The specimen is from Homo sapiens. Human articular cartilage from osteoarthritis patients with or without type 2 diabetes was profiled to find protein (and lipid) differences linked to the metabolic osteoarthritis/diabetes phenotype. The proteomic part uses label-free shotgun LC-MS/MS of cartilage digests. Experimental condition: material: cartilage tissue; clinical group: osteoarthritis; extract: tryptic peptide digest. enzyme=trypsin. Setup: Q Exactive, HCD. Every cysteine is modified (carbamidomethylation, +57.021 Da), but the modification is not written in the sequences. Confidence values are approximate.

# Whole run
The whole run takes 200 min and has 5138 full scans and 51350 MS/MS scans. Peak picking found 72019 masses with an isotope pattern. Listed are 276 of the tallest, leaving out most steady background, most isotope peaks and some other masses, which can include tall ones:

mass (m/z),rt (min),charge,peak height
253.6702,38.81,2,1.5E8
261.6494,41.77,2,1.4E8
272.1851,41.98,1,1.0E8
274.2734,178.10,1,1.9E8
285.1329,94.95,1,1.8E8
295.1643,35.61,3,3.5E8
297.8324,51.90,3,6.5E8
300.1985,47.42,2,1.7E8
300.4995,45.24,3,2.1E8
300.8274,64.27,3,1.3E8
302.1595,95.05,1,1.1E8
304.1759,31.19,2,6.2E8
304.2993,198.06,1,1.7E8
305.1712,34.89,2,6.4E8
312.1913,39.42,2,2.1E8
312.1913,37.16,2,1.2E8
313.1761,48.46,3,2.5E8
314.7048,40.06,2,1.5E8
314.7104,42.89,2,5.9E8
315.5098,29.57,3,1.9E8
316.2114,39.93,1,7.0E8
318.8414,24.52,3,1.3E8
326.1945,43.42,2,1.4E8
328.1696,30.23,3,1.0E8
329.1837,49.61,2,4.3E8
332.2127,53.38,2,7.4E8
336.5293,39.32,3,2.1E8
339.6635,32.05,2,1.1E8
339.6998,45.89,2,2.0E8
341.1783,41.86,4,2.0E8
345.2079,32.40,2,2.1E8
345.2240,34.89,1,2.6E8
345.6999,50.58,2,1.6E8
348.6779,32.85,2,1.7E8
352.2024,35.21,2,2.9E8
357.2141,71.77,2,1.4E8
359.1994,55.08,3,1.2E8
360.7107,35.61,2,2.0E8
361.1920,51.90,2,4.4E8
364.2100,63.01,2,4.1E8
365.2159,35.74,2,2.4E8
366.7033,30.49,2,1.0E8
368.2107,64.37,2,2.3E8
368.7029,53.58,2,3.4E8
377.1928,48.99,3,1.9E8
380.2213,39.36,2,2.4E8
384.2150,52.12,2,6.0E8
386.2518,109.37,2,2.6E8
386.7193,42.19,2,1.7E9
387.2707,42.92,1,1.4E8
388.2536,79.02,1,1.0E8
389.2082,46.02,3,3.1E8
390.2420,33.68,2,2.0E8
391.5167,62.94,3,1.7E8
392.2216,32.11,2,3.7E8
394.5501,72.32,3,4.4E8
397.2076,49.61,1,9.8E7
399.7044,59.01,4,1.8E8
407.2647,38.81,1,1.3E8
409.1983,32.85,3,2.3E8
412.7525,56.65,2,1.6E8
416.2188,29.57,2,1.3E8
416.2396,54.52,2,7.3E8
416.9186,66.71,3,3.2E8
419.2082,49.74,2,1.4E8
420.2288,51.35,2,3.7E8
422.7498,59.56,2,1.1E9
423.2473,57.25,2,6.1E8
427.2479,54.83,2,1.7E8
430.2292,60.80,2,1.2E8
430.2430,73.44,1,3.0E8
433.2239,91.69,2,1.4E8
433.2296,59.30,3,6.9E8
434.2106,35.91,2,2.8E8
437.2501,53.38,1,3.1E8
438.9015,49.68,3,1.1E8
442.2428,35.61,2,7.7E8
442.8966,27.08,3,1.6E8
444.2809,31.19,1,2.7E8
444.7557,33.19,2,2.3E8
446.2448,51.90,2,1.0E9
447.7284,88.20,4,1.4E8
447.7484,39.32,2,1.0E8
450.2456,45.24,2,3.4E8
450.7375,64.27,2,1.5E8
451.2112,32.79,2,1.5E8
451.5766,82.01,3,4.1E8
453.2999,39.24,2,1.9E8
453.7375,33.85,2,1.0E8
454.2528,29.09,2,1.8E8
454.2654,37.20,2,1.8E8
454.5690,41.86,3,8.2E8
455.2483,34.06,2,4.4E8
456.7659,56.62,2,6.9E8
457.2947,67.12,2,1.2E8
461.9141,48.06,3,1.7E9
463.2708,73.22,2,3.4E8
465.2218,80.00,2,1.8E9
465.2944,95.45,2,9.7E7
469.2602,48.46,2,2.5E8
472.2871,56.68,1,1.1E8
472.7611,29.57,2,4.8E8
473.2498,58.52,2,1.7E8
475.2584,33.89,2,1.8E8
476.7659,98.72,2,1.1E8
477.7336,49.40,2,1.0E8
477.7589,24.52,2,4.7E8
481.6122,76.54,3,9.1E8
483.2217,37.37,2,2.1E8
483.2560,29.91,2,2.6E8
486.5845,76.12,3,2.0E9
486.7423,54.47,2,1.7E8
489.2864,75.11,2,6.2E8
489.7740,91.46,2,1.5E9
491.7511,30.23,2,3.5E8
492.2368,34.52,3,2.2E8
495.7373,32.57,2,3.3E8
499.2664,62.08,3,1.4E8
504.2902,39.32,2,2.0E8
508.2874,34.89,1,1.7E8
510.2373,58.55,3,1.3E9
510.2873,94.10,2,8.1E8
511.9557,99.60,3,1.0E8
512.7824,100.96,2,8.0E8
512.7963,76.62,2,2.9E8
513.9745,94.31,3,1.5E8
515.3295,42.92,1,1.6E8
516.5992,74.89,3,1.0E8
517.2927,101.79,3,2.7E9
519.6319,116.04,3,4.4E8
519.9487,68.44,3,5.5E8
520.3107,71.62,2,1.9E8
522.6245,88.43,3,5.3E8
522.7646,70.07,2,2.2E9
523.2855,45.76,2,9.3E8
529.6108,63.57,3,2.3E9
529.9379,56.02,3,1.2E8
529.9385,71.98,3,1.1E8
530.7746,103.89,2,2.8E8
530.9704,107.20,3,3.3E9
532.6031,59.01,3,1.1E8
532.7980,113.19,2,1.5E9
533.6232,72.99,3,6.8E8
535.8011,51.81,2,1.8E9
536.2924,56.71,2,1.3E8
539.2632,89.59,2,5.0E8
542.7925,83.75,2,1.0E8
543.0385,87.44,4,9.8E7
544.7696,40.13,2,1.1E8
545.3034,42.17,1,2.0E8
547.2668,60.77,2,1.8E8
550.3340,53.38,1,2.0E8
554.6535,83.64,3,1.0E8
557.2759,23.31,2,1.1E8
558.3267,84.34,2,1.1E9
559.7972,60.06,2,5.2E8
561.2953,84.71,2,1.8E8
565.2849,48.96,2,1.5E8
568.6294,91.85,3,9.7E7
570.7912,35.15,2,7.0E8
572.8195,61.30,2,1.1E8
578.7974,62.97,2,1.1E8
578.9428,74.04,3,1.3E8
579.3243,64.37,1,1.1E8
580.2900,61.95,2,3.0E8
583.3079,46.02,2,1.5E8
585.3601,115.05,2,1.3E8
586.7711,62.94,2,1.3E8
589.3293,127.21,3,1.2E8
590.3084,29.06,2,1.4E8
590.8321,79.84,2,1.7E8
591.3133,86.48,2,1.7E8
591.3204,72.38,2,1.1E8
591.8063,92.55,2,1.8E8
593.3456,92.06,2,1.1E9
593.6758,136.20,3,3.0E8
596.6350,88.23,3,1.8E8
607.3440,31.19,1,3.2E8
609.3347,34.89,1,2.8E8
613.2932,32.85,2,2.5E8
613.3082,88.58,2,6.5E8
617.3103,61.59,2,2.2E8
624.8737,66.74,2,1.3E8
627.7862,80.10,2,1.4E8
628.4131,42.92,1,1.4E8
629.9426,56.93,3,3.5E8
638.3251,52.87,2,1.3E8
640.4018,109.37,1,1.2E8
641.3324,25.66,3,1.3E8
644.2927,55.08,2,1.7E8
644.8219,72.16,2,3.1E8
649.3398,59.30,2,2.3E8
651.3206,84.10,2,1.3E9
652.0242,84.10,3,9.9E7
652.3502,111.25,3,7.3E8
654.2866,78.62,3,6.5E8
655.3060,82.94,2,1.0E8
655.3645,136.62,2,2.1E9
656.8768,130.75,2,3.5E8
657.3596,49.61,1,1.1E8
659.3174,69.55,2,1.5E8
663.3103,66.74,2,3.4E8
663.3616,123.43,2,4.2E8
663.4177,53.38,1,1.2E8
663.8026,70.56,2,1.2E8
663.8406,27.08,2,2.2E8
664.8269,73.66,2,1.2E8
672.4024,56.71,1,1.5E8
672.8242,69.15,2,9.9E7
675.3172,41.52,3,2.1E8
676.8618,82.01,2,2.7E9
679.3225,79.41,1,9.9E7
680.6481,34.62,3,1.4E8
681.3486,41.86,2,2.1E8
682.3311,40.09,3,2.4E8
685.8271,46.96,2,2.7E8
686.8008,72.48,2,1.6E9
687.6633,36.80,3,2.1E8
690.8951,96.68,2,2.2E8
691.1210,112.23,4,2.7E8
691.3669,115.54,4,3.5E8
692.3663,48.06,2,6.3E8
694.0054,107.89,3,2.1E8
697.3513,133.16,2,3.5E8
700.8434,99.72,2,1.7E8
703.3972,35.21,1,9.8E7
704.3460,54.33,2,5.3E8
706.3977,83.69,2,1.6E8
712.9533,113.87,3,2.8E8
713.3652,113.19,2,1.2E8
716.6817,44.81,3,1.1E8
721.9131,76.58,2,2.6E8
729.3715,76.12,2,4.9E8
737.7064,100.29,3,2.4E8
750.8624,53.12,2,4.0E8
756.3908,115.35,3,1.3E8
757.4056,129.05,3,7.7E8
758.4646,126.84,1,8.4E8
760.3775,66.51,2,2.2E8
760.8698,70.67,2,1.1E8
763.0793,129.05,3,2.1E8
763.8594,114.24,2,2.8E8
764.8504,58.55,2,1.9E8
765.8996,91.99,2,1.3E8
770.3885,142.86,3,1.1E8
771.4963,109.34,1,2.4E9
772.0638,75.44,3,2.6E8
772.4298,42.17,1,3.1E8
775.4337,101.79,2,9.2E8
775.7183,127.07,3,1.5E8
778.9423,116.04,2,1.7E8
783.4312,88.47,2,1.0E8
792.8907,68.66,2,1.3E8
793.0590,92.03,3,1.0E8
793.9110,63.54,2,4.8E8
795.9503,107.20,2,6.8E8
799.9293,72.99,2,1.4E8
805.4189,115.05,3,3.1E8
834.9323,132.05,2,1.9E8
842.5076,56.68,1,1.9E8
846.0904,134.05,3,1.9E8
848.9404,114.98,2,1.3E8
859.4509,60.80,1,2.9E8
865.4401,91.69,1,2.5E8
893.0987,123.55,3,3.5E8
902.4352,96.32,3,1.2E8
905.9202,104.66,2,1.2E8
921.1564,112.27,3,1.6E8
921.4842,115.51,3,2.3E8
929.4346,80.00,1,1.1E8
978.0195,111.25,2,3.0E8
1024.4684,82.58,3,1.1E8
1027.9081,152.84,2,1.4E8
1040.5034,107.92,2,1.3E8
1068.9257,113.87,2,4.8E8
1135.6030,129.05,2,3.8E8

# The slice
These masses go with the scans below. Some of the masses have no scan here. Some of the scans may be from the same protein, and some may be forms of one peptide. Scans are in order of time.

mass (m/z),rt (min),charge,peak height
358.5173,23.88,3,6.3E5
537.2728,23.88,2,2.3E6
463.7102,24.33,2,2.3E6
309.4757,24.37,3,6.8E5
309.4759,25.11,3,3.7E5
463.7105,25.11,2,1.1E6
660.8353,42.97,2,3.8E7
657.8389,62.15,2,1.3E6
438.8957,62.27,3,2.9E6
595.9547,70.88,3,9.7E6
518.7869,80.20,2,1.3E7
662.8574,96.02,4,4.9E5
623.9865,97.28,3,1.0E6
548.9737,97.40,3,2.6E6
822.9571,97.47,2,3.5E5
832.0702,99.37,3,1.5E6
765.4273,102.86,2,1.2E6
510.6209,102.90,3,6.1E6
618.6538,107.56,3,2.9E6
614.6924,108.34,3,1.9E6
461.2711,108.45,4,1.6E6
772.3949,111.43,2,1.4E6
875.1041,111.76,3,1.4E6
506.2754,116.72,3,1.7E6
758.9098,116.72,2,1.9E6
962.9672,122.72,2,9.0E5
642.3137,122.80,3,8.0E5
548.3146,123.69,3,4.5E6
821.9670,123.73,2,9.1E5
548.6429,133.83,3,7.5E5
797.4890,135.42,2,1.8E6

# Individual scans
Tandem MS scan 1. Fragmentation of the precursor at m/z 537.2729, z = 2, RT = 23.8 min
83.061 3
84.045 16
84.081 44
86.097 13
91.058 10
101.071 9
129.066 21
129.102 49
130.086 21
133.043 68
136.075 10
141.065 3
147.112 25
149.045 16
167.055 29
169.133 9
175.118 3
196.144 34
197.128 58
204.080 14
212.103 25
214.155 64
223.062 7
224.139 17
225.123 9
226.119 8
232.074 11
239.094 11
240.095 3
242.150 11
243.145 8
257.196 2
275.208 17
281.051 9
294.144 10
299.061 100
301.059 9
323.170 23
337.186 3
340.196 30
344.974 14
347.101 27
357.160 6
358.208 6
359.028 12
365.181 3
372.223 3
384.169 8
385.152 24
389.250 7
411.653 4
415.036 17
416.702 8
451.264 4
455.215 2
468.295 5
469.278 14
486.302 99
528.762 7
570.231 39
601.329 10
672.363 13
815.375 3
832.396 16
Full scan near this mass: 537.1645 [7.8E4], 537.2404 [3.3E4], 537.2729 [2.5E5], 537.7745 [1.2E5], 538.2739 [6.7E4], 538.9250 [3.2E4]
Assignment: QICADPNKK
Probability correct: 99%
Interpreted peaks: 84.045: Imm-Q-NH3, 84.081: Imm-K-NH3, 86.097: Imm-L/I, 101.071: a(1)+, 129.102: y(1)-H2O+, 130.086: y(1)-NH3+, 133.043: Imm-C(cam), 147.112: y(1)+, 214.155: a(2)+, 224.139: b(2)-H2O+, 225.123: b(2)-NH3+, 242.150: b(2)+, 257.196: y(2)-H2O+, 275.208: y(2)+, 340.196: internal PNK, 347.101: internal CAD, 372.223: y(3)-NH3+, 384.169: b(3)-H2O+, 385.152: b(3)-NH3+, 389.250: y(3)+, 416.702: y(7)++, 468.295: y(4)-H2O+, 469.278: y(4)-NH3+, 486.302: y(4)+, 528.762: parent-NH3++, 570.231: b(5)-H2O+, 601.329: y(5)+, 672.363: y(6)+, 815.375: y(7)-NH3+, 832.396: y(7)+

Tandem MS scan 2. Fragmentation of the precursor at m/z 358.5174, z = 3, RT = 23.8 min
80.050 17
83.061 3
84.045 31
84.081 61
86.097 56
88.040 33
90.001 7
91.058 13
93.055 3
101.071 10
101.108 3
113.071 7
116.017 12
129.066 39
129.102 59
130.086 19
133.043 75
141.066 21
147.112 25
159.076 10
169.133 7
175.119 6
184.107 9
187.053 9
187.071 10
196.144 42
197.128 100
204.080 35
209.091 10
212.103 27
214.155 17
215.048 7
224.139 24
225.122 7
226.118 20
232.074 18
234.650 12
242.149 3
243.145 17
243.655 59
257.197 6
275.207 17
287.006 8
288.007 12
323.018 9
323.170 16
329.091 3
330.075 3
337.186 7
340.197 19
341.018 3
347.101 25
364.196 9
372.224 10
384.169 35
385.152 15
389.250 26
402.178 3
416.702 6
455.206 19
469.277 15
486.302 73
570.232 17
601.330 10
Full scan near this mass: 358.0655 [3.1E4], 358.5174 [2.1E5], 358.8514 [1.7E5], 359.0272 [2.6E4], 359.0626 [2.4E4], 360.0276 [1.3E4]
The same neutral mass as scan 1, in a different charge state and at about the same time. Recurring here: that scan's b(2)+, y(1)+, y(2)+, y(3)+, y(4)+, y(5)+ and y(7)++.
Assignment: QICADPNKK
Probability correct: 99%
Interpreted peaks: 84.045: Imm-Q-NH3, 84.081: Imm-K-NH3, 86.097: Imm-L/I, 88.040: Imm-D, 101.071: a(1)+, 101.108: Imm-K, 129.102: y(1)-H2O+, 130.086: y(1)-NH3+, 133.043: Imm-C(cam), 147.112: y(1)+, 214.155: a(2)+, 224.139: b(2)-H2O+, 225.122: b(2)-NH3+, 242.149: b(2)+, 243.655: y(4)++, 257.197: y(2)-H2O+, 275.207: y(2)+, 340.197: internal PNK, 347.101: internal CAD, 372.224: y(3)-NH3+, 384.169: b(3)-H2O+, 385.152: b(3)-NH3+, 389.250: y(3)+, 402.178: b(3)+, 416.702: y(7)++, 455.206: b(4)-H2O+, 469.277: y(4)-NH3+, 486.302: y(4)+, 570.232: b(5)-H2O+, 601.330: y(5)+

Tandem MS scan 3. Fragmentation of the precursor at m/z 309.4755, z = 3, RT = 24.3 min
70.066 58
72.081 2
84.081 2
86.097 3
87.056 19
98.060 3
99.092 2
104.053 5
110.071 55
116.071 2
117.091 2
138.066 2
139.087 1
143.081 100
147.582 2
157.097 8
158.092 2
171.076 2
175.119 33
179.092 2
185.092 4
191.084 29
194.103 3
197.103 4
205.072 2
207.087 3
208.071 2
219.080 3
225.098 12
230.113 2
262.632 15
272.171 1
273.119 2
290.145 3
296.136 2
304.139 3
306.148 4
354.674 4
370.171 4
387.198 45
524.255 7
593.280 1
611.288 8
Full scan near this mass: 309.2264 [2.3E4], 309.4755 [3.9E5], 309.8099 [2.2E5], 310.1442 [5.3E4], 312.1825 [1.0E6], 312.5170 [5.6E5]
Assignment: SMPSHPDR
Probability correct: 99%
Interpreted peaks: 70.066: Imm-P, 104.053: Imm-M, 110.071: Imm-H, 157.097: internal PS-CO, 158.092: y(1)-NH3+, 175.119: y(1)+, 185.092: internal PS, 191.084: a(2)+, 194.103: y(3)++, 197.103: internal SH-CO, 207.087: internal SH-H2O, 219.080: b(2)+, 225.098: internal SH, 262.632: y(4)++, 273.119: y(2)-NH3+, 290.145: y(2)+, 306.148: y(5)++, 354.674: y(6)++, 370.171: y(3)-NH3+, 387.198: y(3)+, 524.255: y(4)+, 593.280: y(5)-H2O+, 611.288: y(5)+

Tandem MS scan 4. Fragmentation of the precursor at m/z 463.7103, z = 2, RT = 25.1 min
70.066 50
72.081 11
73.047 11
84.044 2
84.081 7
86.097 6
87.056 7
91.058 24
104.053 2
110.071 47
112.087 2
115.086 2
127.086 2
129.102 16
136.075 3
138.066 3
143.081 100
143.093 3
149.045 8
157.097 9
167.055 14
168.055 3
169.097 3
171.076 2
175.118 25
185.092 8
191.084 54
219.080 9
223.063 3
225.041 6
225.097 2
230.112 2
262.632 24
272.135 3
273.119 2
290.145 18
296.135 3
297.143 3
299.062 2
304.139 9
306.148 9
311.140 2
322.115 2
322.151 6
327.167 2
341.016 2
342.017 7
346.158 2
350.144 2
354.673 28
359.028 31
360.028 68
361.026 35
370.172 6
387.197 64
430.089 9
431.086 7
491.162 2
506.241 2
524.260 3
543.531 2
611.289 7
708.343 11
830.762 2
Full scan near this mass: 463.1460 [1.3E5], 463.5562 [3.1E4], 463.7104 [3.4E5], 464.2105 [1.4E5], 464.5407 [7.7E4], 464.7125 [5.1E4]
Same neutral mass as scan 3, at another charge. The peaks in common include scan 3's y(1)+, y(2)+, y(3)+, y(4)+, y(4)++, y(5)+, y(5)++ and y(6)++.
Assignment: SMPSHPDR
Probability correct: 99%
Interpreted peaks: 70.066: Imm-P, 104.053: Imm-M, 110.071: Imm-H, 112.087: Imm-R-NH3, 157.097: internal PS-CO, 175.118: y(1)+, 185.092: internal PS, 191.084: a(2)+, 219.080: b(2)+, 225.097: internal SH, 262.632: y(4)++, 272.135: y(2)-H2O+, 273.119: y(2)-NH3+, 290.145: y(2)+, 297.143: y(5)-H2O++, 304.139: internal PSH-H2O, 306.148: y(5)++, 322.151: internal PSH, 346.158: y(6)-NH3++, 350.144: internal HPD, 354.673: y(6)++, 370.172: y(3)-NH3+, 387.197: y(3)+, 506.241: y(4)-H2O+, 524.260: y(4)+, 611.289: y(5)+, 708.343: y(6)+

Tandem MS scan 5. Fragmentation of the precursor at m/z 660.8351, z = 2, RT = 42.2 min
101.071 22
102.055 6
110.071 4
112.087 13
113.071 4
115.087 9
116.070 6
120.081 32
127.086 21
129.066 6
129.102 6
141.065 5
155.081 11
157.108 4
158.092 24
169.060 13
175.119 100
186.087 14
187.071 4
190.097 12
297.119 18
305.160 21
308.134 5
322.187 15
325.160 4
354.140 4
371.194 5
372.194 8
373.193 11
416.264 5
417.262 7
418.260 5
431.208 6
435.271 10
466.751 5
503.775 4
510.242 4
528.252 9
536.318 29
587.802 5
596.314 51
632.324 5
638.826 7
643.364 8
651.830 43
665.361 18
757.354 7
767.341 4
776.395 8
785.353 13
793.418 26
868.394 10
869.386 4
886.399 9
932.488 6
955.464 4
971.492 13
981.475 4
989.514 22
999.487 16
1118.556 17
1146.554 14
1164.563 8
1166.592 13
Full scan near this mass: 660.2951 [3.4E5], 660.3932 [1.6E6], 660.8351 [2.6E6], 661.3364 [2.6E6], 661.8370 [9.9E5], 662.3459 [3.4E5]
Assignment: EGQGRQETLFR
Probability correct: 99%
Interpreted peaks: 101.071: Imm-Q, 102.055: a(1)+, 112.087: Imm-R-NH3, 120.081: Imm-F, 157.108: y(1)-H2O+, 158.092: y(1)-NH3+, 169.060: b(2)-H2O+, 175.119: y(1)+, 186.087: internal GQ, 187.071: b(2)+, 297.119: b(3)-H2O+, 305.160: y(2)-NH3+, 322.187: y(2)+, 354.140: b(4)-H2O+, 417.262: y(3)-H2O+, 435.271: y(3)+, 466.751: y(7)-NH3++, 503.775: y(8)++, 510.242: b(5)-H2O+, 528.252: b(5)+, 536.318: y(4)+, 587.802: y(10)-NH3++, 596.314: y(10)++, 651.830: parent-H2O++, 665.361: y(5)+, 757.354: a(7)+, 767.341: b(7)-H2O+, 776.395: y(6)-NH3+, 785.353: b(7)+, 793.418: y(6)+, 868.394: b(8)-H2O+, 886.399: b(8)+, 932.488: y(7)-NH3+, 971.492: a(9)+, 981.475: b(9)-H2O+, 989.514: y(8)-NH3+, 999.487: b(9)+, 1118.556: a(10)+, 1146.554: b(10)+

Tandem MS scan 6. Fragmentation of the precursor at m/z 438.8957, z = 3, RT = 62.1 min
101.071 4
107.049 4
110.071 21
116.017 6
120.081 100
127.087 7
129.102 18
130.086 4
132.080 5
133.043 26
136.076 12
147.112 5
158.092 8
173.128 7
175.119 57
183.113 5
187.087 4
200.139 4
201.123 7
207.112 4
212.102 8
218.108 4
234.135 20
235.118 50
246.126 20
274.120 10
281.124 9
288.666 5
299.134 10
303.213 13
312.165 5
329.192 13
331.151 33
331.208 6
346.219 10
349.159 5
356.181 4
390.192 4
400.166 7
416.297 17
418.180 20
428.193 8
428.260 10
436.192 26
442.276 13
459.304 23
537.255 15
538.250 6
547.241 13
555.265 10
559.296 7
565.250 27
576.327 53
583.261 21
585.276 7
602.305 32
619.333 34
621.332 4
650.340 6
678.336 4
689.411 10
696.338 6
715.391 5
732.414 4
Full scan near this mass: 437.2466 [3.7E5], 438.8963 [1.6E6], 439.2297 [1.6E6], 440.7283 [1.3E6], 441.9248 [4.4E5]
Assignment: HPNSFICLK[+43.0058]R
Probability correct: 90%
Interpreted peaks: 110.071: Imm-H, 120.081: Imm-F, 133.043: Imm-C(cam), 158.092: y(1)-NH3+, 175.119: y(1)+, 212.102: internal PN, 235.118: b(2)+, 246.126: internal IC-CO, 274.120: internal IC, 281.124: internal PNS-H2O, 299.134: internal PNS, 329.192: y(2)-NH3+, 331.151: b(3)-H2O+, 346.219: y(2)+, 349.159: b(3)+, 418.180: b(4)-H2O+, 436.192: b(4)+, 442.276: y(3)-NH3+, 459.304: y(3)+, 555.265: a(5)+, 565.250: b(5)-H2O+, 583.261: b(5)+, 602.305: y(4)-NH3+, 619.333: y(4)+, 678.336: b(6)-H2O+, 696.338: b(6)+, 715.391: y(5)-NH3+, 732.414: y(5)+

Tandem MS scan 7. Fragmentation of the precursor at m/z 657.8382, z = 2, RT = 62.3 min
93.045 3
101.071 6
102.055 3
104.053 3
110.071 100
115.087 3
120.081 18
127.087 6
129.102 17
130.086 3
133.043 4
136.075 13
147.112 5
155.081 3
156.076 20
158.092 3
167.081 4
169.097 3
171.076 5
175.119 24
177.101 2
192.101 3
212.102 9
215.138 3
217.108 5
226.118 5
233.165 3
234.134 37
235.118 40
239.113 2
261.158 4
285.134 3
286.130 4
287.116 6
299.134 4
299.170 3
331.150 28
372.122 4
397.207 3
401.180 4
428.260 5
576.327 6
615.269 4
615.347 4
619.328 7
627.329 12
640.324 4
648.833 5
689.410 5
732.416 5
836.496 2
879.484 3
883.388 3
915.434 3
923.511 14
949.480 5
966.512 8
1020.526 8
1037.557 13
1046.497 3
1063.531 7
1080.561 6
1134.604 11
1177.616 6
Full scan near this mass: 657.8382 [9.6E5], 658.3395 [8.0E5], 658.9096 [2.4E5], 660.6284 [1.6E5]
Same neutral mass as scan 6, at another charge and at about the same time. Shared peaks include scan 6's b(2)+, y(1)+, y(4)+ and y(5)+.
Assignment: HPNSFICLK[+43.0058]R
Probability correct: 85%
Interpreted peaks: 110.071: Imm-H, 120.081: Imm-F, 133.043: Imm-C(cam), 158.092: y(1)-NH3+, 175.119: y(1)+, 212.102: internal PN, 217.108: b(2)-H2O+, 233.165: internal FI-CO, 235.118: b(2)+, 261.158: internal FI, 299.134: internal PNS, 331.150: b(3)-H2O+, 619.328: y(4)+, 648.833: parent-H2O++, 732.416: y(5)+, 879.484: y(6)+, 966.512: y(7)+, 1063.531: y(8)-NH3+, 1080.561: y(8)+, 1177.616: y(9)+

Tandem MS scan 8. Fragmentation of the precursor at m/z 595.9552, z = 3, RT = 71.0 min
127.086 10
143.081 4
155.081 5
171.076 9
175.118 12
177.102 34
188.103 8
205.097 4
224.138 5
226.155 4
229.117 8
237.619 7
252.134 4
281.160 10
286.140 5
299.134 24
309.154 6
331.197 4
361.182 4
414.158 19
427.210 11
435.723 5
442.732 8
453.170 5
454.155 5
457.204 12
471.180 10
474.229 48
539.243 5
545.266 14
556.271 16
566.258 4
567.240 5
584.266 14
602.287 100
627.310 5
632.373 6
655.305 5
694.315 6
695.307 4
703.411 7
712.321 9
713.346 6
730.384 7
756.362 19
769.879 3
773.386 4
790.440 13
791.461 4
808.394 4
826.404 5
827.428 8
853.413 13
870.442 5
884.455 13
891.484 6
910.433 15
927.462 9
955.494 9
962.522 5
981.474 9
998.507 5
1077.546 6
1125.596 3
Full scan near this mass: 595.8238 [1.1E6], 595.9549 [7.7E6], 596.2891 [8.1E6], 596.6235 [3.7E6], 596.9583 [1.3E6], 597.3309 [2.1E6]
Assignment: unidentified
Several fragments fit a peptide of similar m/z: IDATSASVLASR [z=2] - 175.118: y(1)+, 229.117: b(2)+, 632.373: y(6)+, 703.411: y(7)+, 790.440: y(8)+, 891.484: y(9)+, 962.522: y(10)+, 1077.546: y(11)+

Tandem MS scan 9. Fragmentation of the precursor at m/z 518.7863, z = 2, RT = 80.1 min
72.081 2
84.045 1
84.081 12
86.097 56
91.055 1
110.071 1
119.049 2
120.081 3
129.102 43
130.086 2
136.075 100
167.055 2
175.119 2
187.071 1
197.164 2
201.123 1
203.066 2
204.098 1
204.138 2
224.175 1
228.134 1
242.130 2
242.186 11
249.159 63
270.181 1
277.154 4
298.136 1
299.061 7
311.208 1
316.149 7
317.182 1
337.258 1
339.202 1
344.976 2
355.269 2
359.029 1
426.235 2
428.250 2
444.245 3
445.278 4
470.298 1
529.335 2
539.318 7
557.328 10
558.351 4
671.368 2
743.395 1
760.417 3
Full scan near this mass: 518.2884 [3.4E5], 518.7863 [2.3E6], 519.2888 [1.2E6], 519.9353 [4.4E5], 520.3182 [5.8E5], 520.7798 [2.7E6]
Assignment: YISDLKLNA
Probability correct: 99%
Interpreted peaks: 84.081: Imm-K-NH3, 86.097: Imm-L/I, 136.075: Imm-Y, 187.071: y(2)-NH3+, 201.123: internal IS, 203.066: internal SD, 204.098: y(2)+, 228.134: internal LN, 242.186: internal LK, 249.159: a(2)+, 277.154: b(2)+, 298.136: internal ISD-H2O, 316.149: internal ISD, 317.182: y(3)+, 355.269: internal LKL, 428.250: y(4)-NH3+, 444.245: internal SDLK, 445.278: y(4)+, 470.298: internal DLKL, 743.395: y(7)-NH3+, 760.417: y(7)+

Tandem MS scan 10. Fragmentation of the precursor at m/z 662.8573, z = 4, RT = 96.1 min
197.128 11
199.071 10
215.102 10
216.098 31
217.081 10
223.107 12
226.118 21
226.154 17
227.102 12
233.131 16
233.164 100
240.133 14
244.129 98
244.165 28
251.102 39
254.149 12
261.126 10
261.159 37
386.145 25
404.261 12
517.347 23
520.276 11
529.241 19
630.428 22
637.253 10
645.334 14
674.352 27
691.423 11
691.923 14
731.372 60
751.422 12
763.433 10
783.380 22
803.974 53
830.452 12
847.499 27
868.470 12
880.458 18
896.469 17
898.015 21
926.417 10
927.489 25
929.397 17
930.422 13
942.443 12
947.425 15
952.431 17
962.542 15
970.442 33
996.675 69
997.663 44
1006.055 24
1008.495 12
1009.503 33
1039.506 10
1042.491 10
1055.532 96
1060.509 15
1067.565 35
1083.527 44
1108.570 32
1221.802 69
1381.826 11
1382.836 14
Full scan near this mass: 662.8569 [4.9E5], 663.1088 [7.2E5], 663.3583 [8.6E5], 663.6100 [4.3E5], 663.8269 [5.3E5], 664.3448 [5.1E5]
Assignment: FIVDYSETSPQCPKPGVILLTKR
Probability correct: 99%
Interpreted peaks: 233.164: a(2)+, 254.149: internal PGV, 261.159: b(2)+, 404.261: y(3)+, 517.347: y(4)+, 630.428: y(5)+, 691.423: y(12)++, 691.923: y(12)++ 13C, 803.974: y(14)++, 847.499: y(15)++, 898.015: y(16)++, 962.542: y(17)++, 996.675: y(9)+, 1006.055: y(18)++, 1042.491: b(9)+, 1221.802: y(11)+, 1381.826: y(12)+, 1382.836: y(12)+ 13C

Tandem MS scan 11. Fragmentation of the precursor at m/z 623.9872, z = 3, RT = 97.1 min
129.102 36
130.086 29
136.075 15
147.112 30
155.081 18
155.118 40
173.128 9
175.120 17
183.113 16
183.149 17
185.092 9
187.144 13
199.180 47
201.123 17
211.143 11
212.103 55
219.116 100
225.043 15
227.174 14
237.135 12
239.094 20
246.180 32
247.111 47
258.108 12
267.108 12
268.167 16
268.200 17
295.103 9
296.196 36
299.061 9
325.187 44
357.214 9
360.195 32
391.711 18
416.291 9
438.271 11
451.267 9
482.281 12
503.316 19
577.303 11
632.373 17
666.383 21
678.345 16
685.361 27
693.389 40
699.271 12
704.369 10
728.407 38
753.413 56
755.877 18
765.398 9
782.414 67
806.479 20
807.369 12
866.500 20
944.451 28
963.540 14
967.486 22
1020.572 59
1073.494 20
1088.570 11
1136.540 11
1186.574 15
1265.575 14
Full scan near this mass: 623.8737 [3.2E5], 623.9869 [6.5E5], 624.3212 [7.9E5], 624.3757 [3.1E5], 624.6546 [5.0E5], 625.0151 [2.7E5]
Assignment: M[+15.9949]VLPNLLEHETMAEVK
Probability correct: 99%
Interpreted peaks: 129.102: y(1)-H2O+, 130.086: y(1)-NH3+, 147.112: y(1)+, 183.113: b(2)-CH4SO+, 219.116: a(2)+, 246.180: y(2)+, 247.111: b(2)+, 296.196: b(3)-CH4SO+, 325.187: internal LPN, 357.214: y(3)-H2O+, 360.195: b(3)+, 438.271: internal LPNL, 577.303: y(5)+, 678.345: y(6)+, 704.369: internal PNLLEH, 755.877: y(13)++, 944.451: y(8)+, 1073.494: y(9)+, 1186.574: y(10)+
Apparently also in the isolation window: HVTIIELVGQPPQEVGR [z=3] - 175.120: y(1)+, 237.135: b(2)+, 451.267: b(4)+, 685.361: y(6)+, 693.389: b(6)+, 782.414: y(7)+, 806.479: b(7)+

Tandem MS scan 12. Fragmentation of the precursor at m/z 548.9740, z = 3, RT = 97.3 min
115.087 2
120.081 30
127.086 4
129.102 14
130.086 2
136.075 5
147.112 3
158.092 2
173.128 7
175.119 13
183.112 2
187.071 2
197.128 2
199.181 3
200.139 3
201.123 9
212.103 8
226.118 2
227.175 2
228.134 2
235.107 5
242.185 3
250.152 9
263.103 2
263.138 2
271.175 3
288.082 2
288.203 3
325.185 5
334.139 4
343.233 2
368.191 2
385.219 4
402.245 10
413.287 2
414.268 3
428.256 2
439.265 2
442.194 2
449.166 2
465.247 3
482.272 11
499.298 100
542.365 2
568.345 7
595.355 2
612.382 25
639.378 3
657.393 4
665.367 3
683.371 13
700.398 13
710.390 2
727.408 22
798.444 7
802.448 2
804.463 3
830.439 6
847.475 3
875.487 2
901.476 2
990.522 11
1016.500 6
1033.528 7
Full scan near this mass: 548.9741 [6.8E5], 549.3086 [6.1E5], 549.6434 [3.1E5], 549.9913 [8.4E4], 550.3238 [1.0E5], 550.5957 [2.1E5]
Assignment: KLTAK[+43.0058]DFADIPNLR
Probability correct: 90%
Interpreted peaks: 120.081: Imm-F, 158.092: y(1)-NH3+, 175.119: y(1)+, 187.071: internal AD, 200.139: internal NL-CO, 212.103: internal PN, 228.134: internal NL, 235.107: internal DF-CO, 242.185: b(2)+, 250.152: y(4)++, 263.103: internal DF, 271.175: y(2)-NH3+, 288.203: y(2)+, 325.185: internal IPN, 334.139: internal DFA, 343.233: b(3)+, 385.219: y(3)-NH3+, 402.245: y(3)+, 414.268: b(4)+, 449.166: internal DFAD, 482.272: y(4)-NH3+, 499.298: y(4)+, 568.345: b(5)-NH3+, 595.355: y(5)-NH3+, 612.382: y(5)+, 683.371: b(6)-NH3+, 700.398: b(6)+, 727.408: y(6)+, 798.444: y(7)+, 830.439: b(7)-NH3+, 901.476: b(8)-NH3+, 1016.500: b(9)-NH3+, 1033.528: b(9)+

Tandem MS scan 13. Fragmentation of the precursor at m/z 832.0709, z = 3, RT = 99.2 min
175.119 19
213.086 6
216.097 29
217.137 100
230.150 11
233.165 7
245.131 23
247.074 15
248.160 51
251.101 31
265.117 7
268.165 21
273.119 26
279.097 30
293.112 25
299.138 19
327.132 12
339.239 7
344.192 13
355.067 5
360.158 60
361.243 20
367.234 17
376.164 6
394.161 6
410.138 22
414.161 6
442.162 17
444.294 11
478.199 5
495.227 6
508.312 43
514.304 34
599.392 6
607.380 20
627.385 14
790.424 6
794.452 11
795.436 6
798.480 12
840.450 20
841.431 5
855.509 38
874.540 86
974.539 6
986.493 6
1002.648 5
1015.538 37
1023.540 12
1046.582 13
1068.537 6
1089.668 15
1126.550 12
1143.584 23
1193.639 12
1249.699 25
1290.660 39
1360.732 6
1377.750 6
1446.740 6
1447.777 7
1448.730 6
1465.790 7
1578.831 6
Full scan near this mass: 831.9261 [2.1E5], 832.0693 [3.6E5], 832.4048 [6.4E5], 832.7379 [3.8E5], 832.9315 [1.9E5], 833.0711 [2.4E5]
Assignment: IMDYYETNSQCSKPGIVFITK
Probability correct: 99%
Interpreted peaks: 216.097: internal TN, 217.137: a(2)+, 230.150: y(2)-H2O+, 245.131: b(2)+, 247.074: internal MD, 248.160: y(2)+, 251.101: internal DY-CO, 265.117: internal YE-CO, 268.165: internal PGI, 279.097: internal DY, 293.112: internal YE, 299.138: internal YY-CO, 327.132: internal YY, 360.158: b(3)+, 361.243: y(3)+, 367.234: internal PGIV, 376.164: internal CSK, 394.161: internal YET, 410.138: internal MDY, 442.162: internal DYY, 508.312: y(4)+, 514.304: internal PGIVF, 607.380: y(5)+, 627.385: internal PGIVFI, 840.450: y(15)++, 874.540: y(8)+, 986.493: y(17)++, 1089.668: y(10)+, 1249.699: y(11)+, 1360.732: y(12)-NH3+, 1377.750: y(12)+, 1578.831: y(14)+

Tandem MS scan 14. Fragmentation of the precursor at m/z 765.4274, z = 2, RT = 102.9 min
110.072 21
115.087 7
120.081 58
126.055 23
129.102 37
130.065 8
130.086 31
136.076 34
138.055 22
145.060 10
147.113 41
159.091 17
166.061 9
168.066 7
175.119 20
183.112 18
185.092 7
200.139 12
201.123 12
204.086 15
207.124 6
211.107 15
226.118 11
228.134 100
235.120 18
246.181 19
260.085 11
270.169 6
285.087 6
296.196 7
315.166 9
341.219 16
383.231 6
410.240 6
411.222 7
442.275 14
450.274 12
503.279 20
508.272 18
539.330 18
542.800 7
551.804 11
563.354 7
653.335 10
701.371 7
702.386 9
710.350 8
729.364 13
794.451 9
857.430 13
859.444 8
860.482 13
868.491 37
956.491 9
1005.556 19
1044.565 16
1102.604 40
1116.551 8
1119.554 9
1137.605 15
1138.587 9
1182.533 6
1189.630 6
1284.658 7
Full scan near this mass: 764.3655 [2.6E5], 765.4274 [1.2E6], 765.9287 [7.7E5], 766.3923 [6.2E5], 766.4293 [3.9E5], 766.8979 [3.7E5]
Assignment: LNLSPHGTFLGFVK
Probability correct: 99%
Interpreted peaks: 110.072: Imm-H, 120.081: Imm-F, 129.102: y(1)-H2O+, 130.086: y(1)-NH3+, 147.113: y(1)+, 183.112: internal LS-H2O, 185.092: internal SP, 200.139: a(2)+, 201.123: internal LS, 207.124: internal PH-CO, 211.107: b(2)-NH3+, 228.134: b(2)+, 235.120: internal PH, 246.181: y(2)+, 315.166: internal NLS, 341.219: b(3)+, 410.240: b(4)-H2O+, 411.222: b(4)-NH3+, 450.274: y(4)+, 503.279: y(9)++, 508.272: b(5)-NH3+, 542.800: y(10)-H2O++, 551.804: y(10)++, 563.354: y(5)+, 653.335: internal PHGTFL, 701.371: b(7)-H2O+, 794.451: y(7)-NH3+, 868.491: y(8)+, 1005.556: y(9)+, 1102.604: y(10)+, 1137.605: b(11)+, 1189.630: y(11)+

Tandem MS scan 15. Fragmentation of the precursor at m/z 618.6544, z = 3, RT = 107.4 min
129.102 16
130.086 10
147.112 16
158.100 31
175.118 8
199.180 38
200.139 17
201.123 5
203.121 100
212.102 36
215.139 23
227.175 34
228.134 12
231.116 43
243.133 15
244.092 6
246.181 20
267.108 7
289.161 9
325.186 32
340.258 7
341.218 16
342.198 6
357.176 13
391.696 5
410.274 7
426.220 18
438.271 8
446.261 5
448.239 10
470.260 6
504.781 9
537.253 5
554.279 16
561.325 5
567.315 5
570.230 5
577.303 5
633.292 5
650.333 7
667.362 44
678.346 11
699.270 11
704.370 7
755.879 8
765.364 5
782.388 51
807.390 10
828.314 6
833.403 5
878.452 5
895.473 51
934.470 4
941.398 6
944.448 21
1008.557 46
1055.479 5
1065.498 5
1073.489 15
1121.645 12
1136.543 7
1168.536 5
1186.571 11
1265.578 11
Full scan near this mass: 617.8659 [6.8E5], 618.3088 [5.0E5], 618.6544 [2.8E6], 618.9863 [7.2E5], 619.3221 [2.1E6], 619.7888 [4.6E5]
Against scan 11, this peptide measures about 16.00 Da lighter. Recurring here: scan 11's y(1)+, y(2)+, y(5)+, y(6)+, y(8)+, y(9)+, y(10)+ and y(13)++. Moved by the same mass: scan 11's b(2)+ to 231.116.
Assignment: MVLPNLLEHETMAEVK
Probability correct: 99%
Interpreted peaks: 129.102: y(1)-H2O+, 130.086: y(1)-NH3+, 147.112: y(1)+, 203.121: a(2)+, 231.116: b(2)+, 246.181: y(2)+, 325.186: internal LPN, 341.218: internal NLL, 438.271: internal LPNL, 446.261: y(4)+, 470.260: internal NLLE, 537.253: y(9)++, 567.315: internal PNLLE, 577.303: y(5)+, 650.333: y(11)++, 678.346: y(6)+, 704.370: internal PNLLEH, 755.879: y(13)++, 807.390: y(7)+, 944.448: y(8)+, 1055.479: y(9)-H2O+, 1073.489: y(9)+, 1186.571: y(10)+

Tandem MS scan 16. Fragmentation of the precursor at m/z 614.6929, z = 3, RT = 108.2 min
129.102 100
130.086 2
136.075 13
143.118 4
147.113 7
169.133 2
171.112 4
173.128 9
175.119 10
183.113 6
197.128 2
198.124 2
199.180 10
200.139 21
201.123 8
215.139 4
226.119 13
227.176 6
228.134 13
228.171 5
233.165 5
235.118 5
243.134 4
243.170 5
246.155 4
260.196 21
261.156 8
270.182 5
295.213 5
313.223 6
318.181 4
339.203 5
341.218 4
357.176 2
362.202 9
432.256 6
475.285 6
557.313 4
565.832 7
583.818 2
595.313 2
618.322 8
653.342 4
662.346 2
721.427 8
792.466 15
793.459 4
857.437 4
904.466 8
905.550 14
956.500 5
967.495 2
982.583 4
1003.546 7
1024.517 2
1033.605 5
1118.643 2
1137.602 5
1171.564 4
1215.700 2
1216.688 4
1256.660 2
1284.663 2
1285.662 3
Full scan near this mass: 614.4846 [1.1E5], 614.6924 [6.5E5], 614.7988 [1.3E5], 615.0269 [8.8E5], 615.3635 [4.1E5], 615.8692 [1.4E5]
Assignment: AKLNLSPHGTFLGFVKL
Probability correct: 90%
Interpreted peaks: 183.113: b(2)-NH3+, 200.139: b(2)+, 243.170: y(2)-NH3+, 260.196: y(2)+, 295.213: b(3)-H2O+, 313.223: b(3)+, 583.818: b(11)++, 1118.643: y(10)+
Apparently also in the isolation window: VPQIAFVITGGK [z=2] - 147.113: y(1)+, 197.128: b(2)+, 261.156: y(3)+, 362.202: y(4)+, 475.285: y(5)+, 721.427: y(7)+, 905.550: y(9)+, 1033.605: y(10)+

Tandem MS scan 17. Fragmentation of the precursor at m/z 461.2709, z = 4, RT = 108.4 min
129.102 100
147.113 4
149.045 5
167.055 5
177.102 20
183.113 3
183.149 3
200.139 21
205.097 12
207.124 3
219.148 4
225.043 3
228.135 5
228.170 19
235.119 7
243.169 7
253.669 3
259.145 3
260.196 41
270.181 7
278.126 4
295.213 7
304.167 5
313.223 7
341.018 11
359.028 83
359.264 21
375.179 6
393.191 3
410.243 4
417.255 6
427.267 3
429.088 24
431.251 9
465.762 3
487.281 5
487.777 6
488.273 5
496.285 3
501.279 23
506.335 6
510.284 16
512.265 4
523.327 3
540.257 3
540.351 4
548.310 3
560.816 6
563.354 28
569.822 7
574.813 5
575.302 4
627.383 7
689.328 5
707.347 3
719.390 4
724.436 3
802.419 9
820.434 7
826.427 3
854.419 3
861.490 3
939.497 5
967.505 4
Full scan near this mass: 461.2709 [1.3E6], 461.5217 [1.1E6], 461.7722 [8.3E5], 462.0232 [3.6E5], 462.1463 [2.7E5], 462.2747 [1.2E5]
Same neutral mass as scan 16, in a different charge state and at about the same time. The peaks in common include scan 16's b(2)+, b(3)+ and y(2)+.
Assignment: AKLNLSPHGTFLGFVKL
Probability correct: 99%
Interpreted peaks: 183.113: b(2)-NH3+, 200.139: b(2)+, 243.169: y(2)-NH3+, 253.669: y(4)++, 260.196: y(2)+, 295.213: b(3)-H2O+, 304.167: internal GFV, 313.223: b(3)+, 359.264: y(3)+, 410.243: b(4)-NH3+, 427.267: b(4)+, 431.251: b(8)++, 501.279: b(10)-H2O++, 506.335: y(4)+, 510.284: b(10)++, 523.327: b(5)-NH3+, 540.257: internal PHGTF, 540.351: b(5)+, 548.310: y(15)+++, 563.354: y(5)+, 574.813: b(11)-H2O++, 575.302: b(11)-NH3++, 627.383: b(6)+, 724.436: b(7)+, 861.490: b(8)+

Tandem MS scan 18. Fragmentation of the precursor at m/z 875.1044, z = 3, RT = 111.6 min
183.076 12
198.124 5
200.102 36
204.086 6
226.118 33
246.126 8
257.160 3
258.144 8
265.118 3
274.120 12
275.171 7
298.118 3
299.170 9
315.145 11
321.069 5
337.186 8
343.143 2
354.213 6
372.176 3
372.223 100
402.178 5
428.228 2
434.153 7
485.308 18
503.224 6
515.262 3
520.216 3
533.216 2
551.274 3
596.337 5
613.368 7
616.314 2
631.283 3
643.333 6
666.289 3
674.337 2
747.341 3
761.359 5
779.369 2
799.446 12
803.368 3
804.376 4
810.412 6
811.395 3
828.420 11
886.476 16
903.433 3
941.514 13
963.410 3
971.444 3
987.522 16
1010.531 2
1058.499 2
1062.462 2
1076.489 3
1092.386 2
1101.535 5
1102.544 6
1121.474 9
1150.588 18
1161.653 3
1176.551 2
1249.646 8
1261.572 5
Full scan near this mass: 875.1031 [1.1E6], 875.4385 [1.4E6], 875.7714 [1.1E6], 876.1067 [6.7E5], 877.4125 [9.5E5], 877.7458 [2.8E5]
Assignment: AQVGTNKELCCLVYTSWQIPQK
Probability correct: 99%
Interpreted peaks: 183.076: b(2)-NH3+, 198.124: internal PQ-CO, 200.102: b(2)+, 226.118: internal PQ, 246.126: internal LC-CO, 257.160: y(2)-H2O+, 258.144: y(2)-NH3+, 265.118: internal YT, 274.120: internal LC, 275.171: y(2)+, 299.170: b(3)+, 315.145: internal WQ, 321.069: internal CC, 354.213: y(3)-H2O+, 372.223: y(3)+, 402.178: internal SWQ, 428.228: internal WQI, 434.153: internal LCC, 485.308: y(4)+, 503.224: internal TSWQ, 515.262: internal SWQI, 533.216: internal CCLV, 551.274: b(10)++, 596.337: y(5)-NH3+, 613.368: y(5)+, 631.283: b(11)++, 799.446: y(6)+, 810.412: b(8)-H2O+, 811.395: b(8)-NH3+, 828.420: b(8)+, 886.476: y(7)+, 941.514: b(9)+, 987.522: y(8)+, 1101.535: b(10)+, 1102.544: b(10)+ 13C, 1150.588: y(9)+, 1249.646: y(10)+, 1261.572: b(11)+

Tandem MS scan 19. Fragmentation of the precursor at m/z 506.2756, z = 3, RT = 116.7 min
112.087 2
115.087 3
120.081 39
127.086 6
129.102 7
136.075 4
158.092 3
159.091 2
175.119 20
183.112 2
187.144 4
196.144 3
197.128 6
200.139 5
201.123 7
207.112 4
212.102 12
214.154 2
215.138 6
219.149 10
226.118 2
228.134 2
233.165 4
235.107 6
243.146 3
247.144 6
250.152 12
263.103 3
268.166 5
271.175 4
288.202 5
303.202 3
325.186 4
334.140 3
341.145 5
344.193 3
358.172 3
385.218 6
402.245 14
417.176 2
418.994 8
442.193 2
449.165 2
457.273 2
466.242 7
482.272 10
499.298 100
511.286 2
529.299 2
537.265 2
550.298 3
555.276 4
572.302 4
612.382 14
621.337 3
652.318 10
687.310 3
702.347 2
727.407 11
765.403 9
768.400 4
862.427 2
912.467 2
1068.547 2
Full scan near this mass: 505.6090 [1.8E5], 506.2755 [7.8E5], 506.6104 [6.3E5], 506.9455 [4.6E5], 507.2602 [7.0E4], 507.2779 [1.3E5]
Against scan 12, the neutral mass is about 128.10 Da lighter. The peaks in common include scan 12's y(1)+, y(2)+, y(3)+, y(4)+, y(4)++, y(5)+ and y(6)+. Moved by the same mass: that scan's b(3)+ to 215.138 (b(2)+ here), b(6)+ to 572.302 (b(5)+ here).
Assignment: LTAK[+43.0058]DFADIPNLR
Probability correct: 90%
Interpreted peaks: 112.087: Imm-R-NH3, 120.081: Imm-F, 158.092: y(1)-NH3+, 175.119: y(1)+, 187.144: a(2)+, 197.128: b(2)-H2O+, 200.139: internal NL-CO, 212.102: internal PN, 215.138: b(2)+, 228.134: internal NL, 235.107: internal DF-CO, 243.146: internal AK[+43.0058], 250.152: y(4)++, 263.103: internal DF, 268.166: b(3)-H2O+, 271.175: y(2)-NH3+, 288.202: y(2)+, 325.186: internal IPN, 334.140: internal DFA, 344.193: internal TAK[+43.0058], 358.172: internal AK[+43.0058]D, 385.218: y(3)-NH3+, 402.245: y(3)+, 449.165: internal DFAD, 457.273: b(4)+, 482.272: y(4)-NH3+, 499.298: y(4)+, 555.276: b(5)-NH3+, 572.302: b(5)+, 612.382: y(5)+, 702.347: b(6)-NH3+, 727.407: y(6)+

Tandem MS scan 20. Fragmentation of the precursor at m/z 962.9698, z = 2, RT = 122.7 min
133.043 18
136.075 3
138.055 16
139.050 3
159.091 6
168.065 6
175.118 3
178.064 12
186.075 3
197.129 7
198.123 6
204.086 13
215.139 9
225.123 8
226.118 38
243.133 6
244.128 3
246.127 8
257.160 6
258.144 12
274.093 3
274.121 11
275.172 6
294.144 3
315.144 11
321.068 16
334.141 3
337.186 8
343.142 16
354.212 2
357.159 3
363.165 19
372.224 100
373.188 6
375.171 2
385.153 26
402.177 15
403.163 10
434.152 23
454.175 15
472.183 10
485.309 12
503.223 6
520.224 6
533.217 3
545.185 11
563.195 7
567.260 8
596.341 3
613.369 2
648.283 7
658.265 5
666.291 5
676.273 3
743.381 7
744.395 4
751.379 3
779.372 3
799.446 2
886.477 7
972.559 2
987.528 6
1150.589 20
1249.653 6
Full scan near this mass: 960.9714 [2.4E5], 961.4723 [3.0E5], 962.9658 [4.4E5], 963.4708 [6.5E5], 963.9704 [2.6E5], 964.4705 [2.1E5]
Relative to scan 18, this peptide measures about 698.37 Da lighter. The peaks in common include that scan's y(3)+, y(4)+, y(5)+, y(6)+, y(7)+, y(8)+, y(9)+ and y(10)+. Moved by the same mass: scan 18's b(10)+ to 403.163 (b(3)+ here), b(11)+ to 563.195 (b(4)+ here).
Assignment: ELCCLVYTSWQIPQK
Probability correct: 99%
Interpreted peaks: 133.043: Imm-C(cam), 136.075: Imm-Y, 159.091: Imm-W, 198.123: internal PQ-CO, 215.139: a(2)+, 225.123: b(2)-H2O+, 226.118: internal PQ, 243.133: b(2)+, 246.127: internal LC-CO, 257.160: y(2)-H2O+, 258.144: y(2)-NH3+, 274.121: internal LC, 275.172: y(2)+, 315.144: internal WQ, 321.068: internal CC, 354.212: y(3)-H2O+, 372.224: y(3)+, 373.188: internal CLV, 375.171: a(3)+, 385.153: b(3)-H2O+, 402.177: internal SWQ, 403.163: b(3)+, 434.152: internal LCC, 485.309: y(4)+, 503.223: internal TSWQ, 533.217: internal CCLV, 545.185: b(4)-H2O+, 563.195: b(4)+, 596.341: y(5)-NH3+, 613.369: y(5)+, 648.283: a(5)+, 658.265: b(5)-H2O+, 676.273: b(5)+, 799.446: y(6)+, 886.477: y(7)+, 987.528: y(8)+, 1150.589: y(9)+, 1249.653: y(10)+

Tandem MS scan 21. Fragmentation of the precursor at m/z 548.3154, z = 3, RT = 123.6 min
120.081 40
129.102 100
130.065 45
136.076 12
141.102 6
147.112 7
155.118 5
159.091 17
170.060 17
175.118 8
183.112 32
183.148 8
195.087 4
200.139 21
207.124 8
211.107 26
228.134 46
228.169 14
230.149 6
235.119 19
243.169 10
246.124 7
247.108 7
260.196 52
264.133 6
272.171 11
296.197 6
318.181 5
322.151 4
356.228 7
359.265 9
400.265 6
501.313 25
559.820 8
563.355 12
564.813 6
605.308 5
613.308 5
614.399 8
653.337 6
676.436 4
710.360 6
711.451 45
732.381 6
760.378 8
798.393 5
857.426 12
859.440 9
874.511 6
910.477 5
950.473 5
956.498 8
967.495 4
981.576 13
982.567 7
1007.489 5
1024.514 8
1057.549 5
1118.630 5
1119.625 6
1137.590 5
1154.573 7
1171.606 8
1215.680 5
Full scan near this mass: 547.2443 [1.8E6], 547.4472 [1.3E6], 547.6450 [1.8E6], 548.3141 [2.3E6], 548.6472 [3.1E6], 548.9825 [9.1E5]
Compared with scan 14, this peptide measures about 113.08 Da heavier. The peaks in common include scan 14's b(2)+ and b(11)+. Moved by the same mass: that scan's y(1)+ to 260.196 (y(2)+ here), y(2)+ to 359.265 (y(3)+ here), y(4)+ to 563.355 (y(5)+ here), y(5)+ to 676.436 (y(6)+ here), y(8)+ to 981.576 (y(9)+ here).
Assignment: LNLSPHGTFLGFVKL
Probability correct: 99%
Interpreted peaks: 120.081: Imm-F, 200.139: a(2)+, 211.107: b(2)-NH3+, 228.134: b(2)+, 243.169: y(2)-NH3+, 260.196: y(2)+, 318.181: internal FLG, 322.151: internal SPH, 359.265: y(3)+, 559.820: y(10)++, 563.355: y(5)+, 653.337: internal PHGTFL, 676.436: y(6)+, 950.473: b(9)-NH3+, 967.495: b(9)+, 981.576: y(9)+, 1118.630: y(10)+, 1119.625: y(10)+ 13C, 1137.590: b(11)+, 1215.680: y(11)+

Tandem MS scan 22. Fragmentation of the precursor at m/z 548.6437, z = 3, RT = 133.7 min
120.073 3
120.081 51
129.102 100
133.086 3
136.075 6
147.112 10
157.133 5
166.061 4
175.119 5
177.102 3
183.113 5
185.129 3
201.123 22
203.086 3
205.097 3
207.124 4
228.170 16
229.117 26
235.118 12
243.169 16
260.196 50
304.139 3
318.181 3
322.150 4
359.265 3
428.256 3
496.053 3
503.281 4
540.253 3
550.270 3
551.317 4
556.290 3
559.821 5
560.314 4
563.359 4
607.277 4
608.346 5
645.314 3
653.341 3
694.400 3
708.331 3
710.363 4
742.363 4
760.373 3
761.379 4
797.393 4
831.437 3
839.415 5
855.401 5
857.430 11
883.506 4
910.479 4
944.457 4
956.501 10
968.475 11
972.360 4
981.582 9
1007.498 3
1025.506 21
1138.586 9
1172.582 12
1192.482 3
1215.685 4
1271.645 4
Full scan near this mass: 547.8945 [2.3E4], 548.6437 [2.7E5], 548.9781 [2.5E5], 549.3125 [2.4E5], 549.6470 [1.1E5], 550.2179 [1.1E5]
Compared with scan 21, the neutral mass is about 0.98 Da heavier. Recurring here: scan 21's y(2)+, y(3)+, y(5)+, y(9)+, y(10)++ and y(11)+. Shifted by that mass: that scan's b(2)+ to 229.117, b(9)+ to 968.475, b(11)+ to 1138.586.
Assignment: LN[+0.9840]LSPHGTFLGFVKL
Probability correct: 98%
Interpreted peaks: 120.081: Imm-F, 201.123: a(2)+, 229.117: b(2)+, 243.169: y(2)-NH3+, 260.196: y(2)+, 304.139: internal SPH-H2O, 318.181: internal FLG, 322.150: internal SPH, 359.265: y(3)+, 540.253: internal PHGTF, 559.821: y(10)++, 563.359: y(5)+, 608.346: y(11)++, 653.341: internal PHGTFL, 968.475: b(9)+, 981.582: y(9)+, 1138.586: b(11)+, 1215.685: y(11)+

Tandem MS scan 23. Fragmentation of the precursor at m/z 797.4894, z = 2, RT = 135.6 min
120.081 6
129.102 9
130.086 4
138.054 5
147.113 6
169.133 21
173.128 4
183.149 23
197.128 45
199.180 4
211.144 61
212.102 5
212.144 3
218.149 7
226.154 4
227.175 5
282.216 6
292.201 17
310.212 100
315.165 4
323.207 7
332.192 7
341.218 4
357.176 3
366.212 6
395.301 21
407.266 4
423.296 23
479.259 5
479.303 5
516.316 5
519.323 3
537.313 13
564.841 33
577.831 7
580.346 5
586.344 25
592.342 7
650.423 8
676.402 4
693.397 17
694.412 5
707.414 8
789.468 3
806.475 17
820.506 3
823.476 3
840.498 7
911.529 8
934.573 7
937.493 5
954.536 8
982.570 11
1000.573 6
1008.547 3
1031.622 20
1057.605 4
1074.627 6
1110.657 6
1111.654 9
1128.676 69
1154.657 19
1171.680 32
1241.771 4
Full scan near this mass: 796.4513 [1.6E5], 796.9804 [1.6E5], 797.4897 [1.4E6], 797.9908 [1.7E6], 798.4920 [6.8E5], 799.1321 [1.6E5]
Assignment: not identified

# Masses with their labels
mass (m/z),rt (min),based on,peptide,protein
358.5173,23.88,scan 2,QICADPNKK,CCL18
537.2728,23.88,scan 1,QICADPNKK,CCL18
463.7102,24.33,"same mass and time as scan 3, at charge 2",SMPSHPDR,TNFSF13 (or a close relative)
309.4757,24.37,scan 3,SMPSHPDR,TNFSF13 (or a close relative)
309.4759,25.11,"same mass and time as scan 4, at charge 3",SMPSHPDR,TNFSF13 (or a close relative)
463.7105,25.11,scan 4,SMPSHPDR,TNFSF13 (or a close relative)
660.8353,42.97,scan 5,EGQGRQETLFR,TNFSF13 (or a close relative)
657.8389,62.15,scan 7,HPNSFICLK[+43.0058]R,OGN
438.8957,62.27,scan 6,HPNSFICLK[+43.0058]R,OGN
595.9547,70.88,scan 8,unlabelled,-
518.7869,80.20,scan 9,YISDLKLNA,CCL18
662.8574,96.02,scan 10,FIVDYSETSPQCPKPGVILLTKR,CCL18
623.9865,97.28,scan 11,M[+15.9949]VLPNLLEHETMAEVK,SFRP1
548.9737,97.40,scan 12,KLTAK[+43.0058]DFADIPNLR,OGN
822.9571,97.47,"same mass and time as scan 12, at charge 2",KLTAK[+43.0058]DFADIPNLR,OGN
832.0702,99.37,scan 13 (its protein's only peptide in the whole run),IMDYYETNSQCSKPGIVFITK,CCL14 (rests on one peptide)
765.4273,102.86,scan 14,LNLSPHGTFLGFVK,TNFSF13 (or a close relative)
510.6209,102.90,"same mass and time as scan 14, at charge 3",LNLSPHGTFLGFVK,TNFSF13 (or a close relative)
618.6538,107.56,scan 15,MVLPNLLEHETMAEVK,SFRP1
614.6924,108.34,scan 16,AKLNLSPHGTFLGFVKL,TNFSF13 (or a close relative)
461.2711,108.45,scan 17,AKLNLSPHGTFLGFVKL,TNFSF13 (or a close relative)
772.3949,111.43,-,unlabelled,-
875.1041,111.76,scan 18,AQVGTNKELCCLVYTSWQIPQK,CCL18
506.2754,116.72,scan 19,LTAK[+43.0058]DFADIPNLR,OGN
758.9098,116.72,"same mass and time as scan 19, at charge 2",LTAK[+43.0058]DFADIPNLR,OGN
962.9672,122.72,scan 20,ELCCLVYTSWQIPQK,CCL18
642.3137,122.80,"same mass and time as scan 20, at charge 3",ELCCLVYTSWQIPQK,CCL18
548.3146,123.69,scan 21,LNLSPHGTFLGFVKL,TNFSF13 (or a close relative)
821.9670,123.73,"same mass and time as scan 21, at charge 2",LNLSPHGTFLGFVKL,TNFSF13 (or a close relative)
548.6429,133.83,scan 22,LN[+0.9840]LSPHGTFLGFVKL,TNFSF13 (or a close relative)
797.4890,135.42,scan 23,unlabelled,-

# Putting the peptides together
- Scans 1, 2, 9, 10, 18 and 20: 5 peptides of C-C motif chemokine 18 (CCL18, P55774). These scans cover residues 21-65, 68-76 and 81-89 of its 89 residues.
- Scans 3, 4, 5, 14, 16, 17, 21 and 22: 5 peptides of Tumor necrosis factor ligand superfamily member 13 (TNFSF13, O75888). These scans cover residues 185-195, 199-206 and 234-250 of its 250 residues. Each could also come from a close relative.
- Scans 6, 7, 12 and 19: 3 peptides of Mimecan (OGN, P20774). These scans cover residues 133-146 and 282-291 of its 298 residues.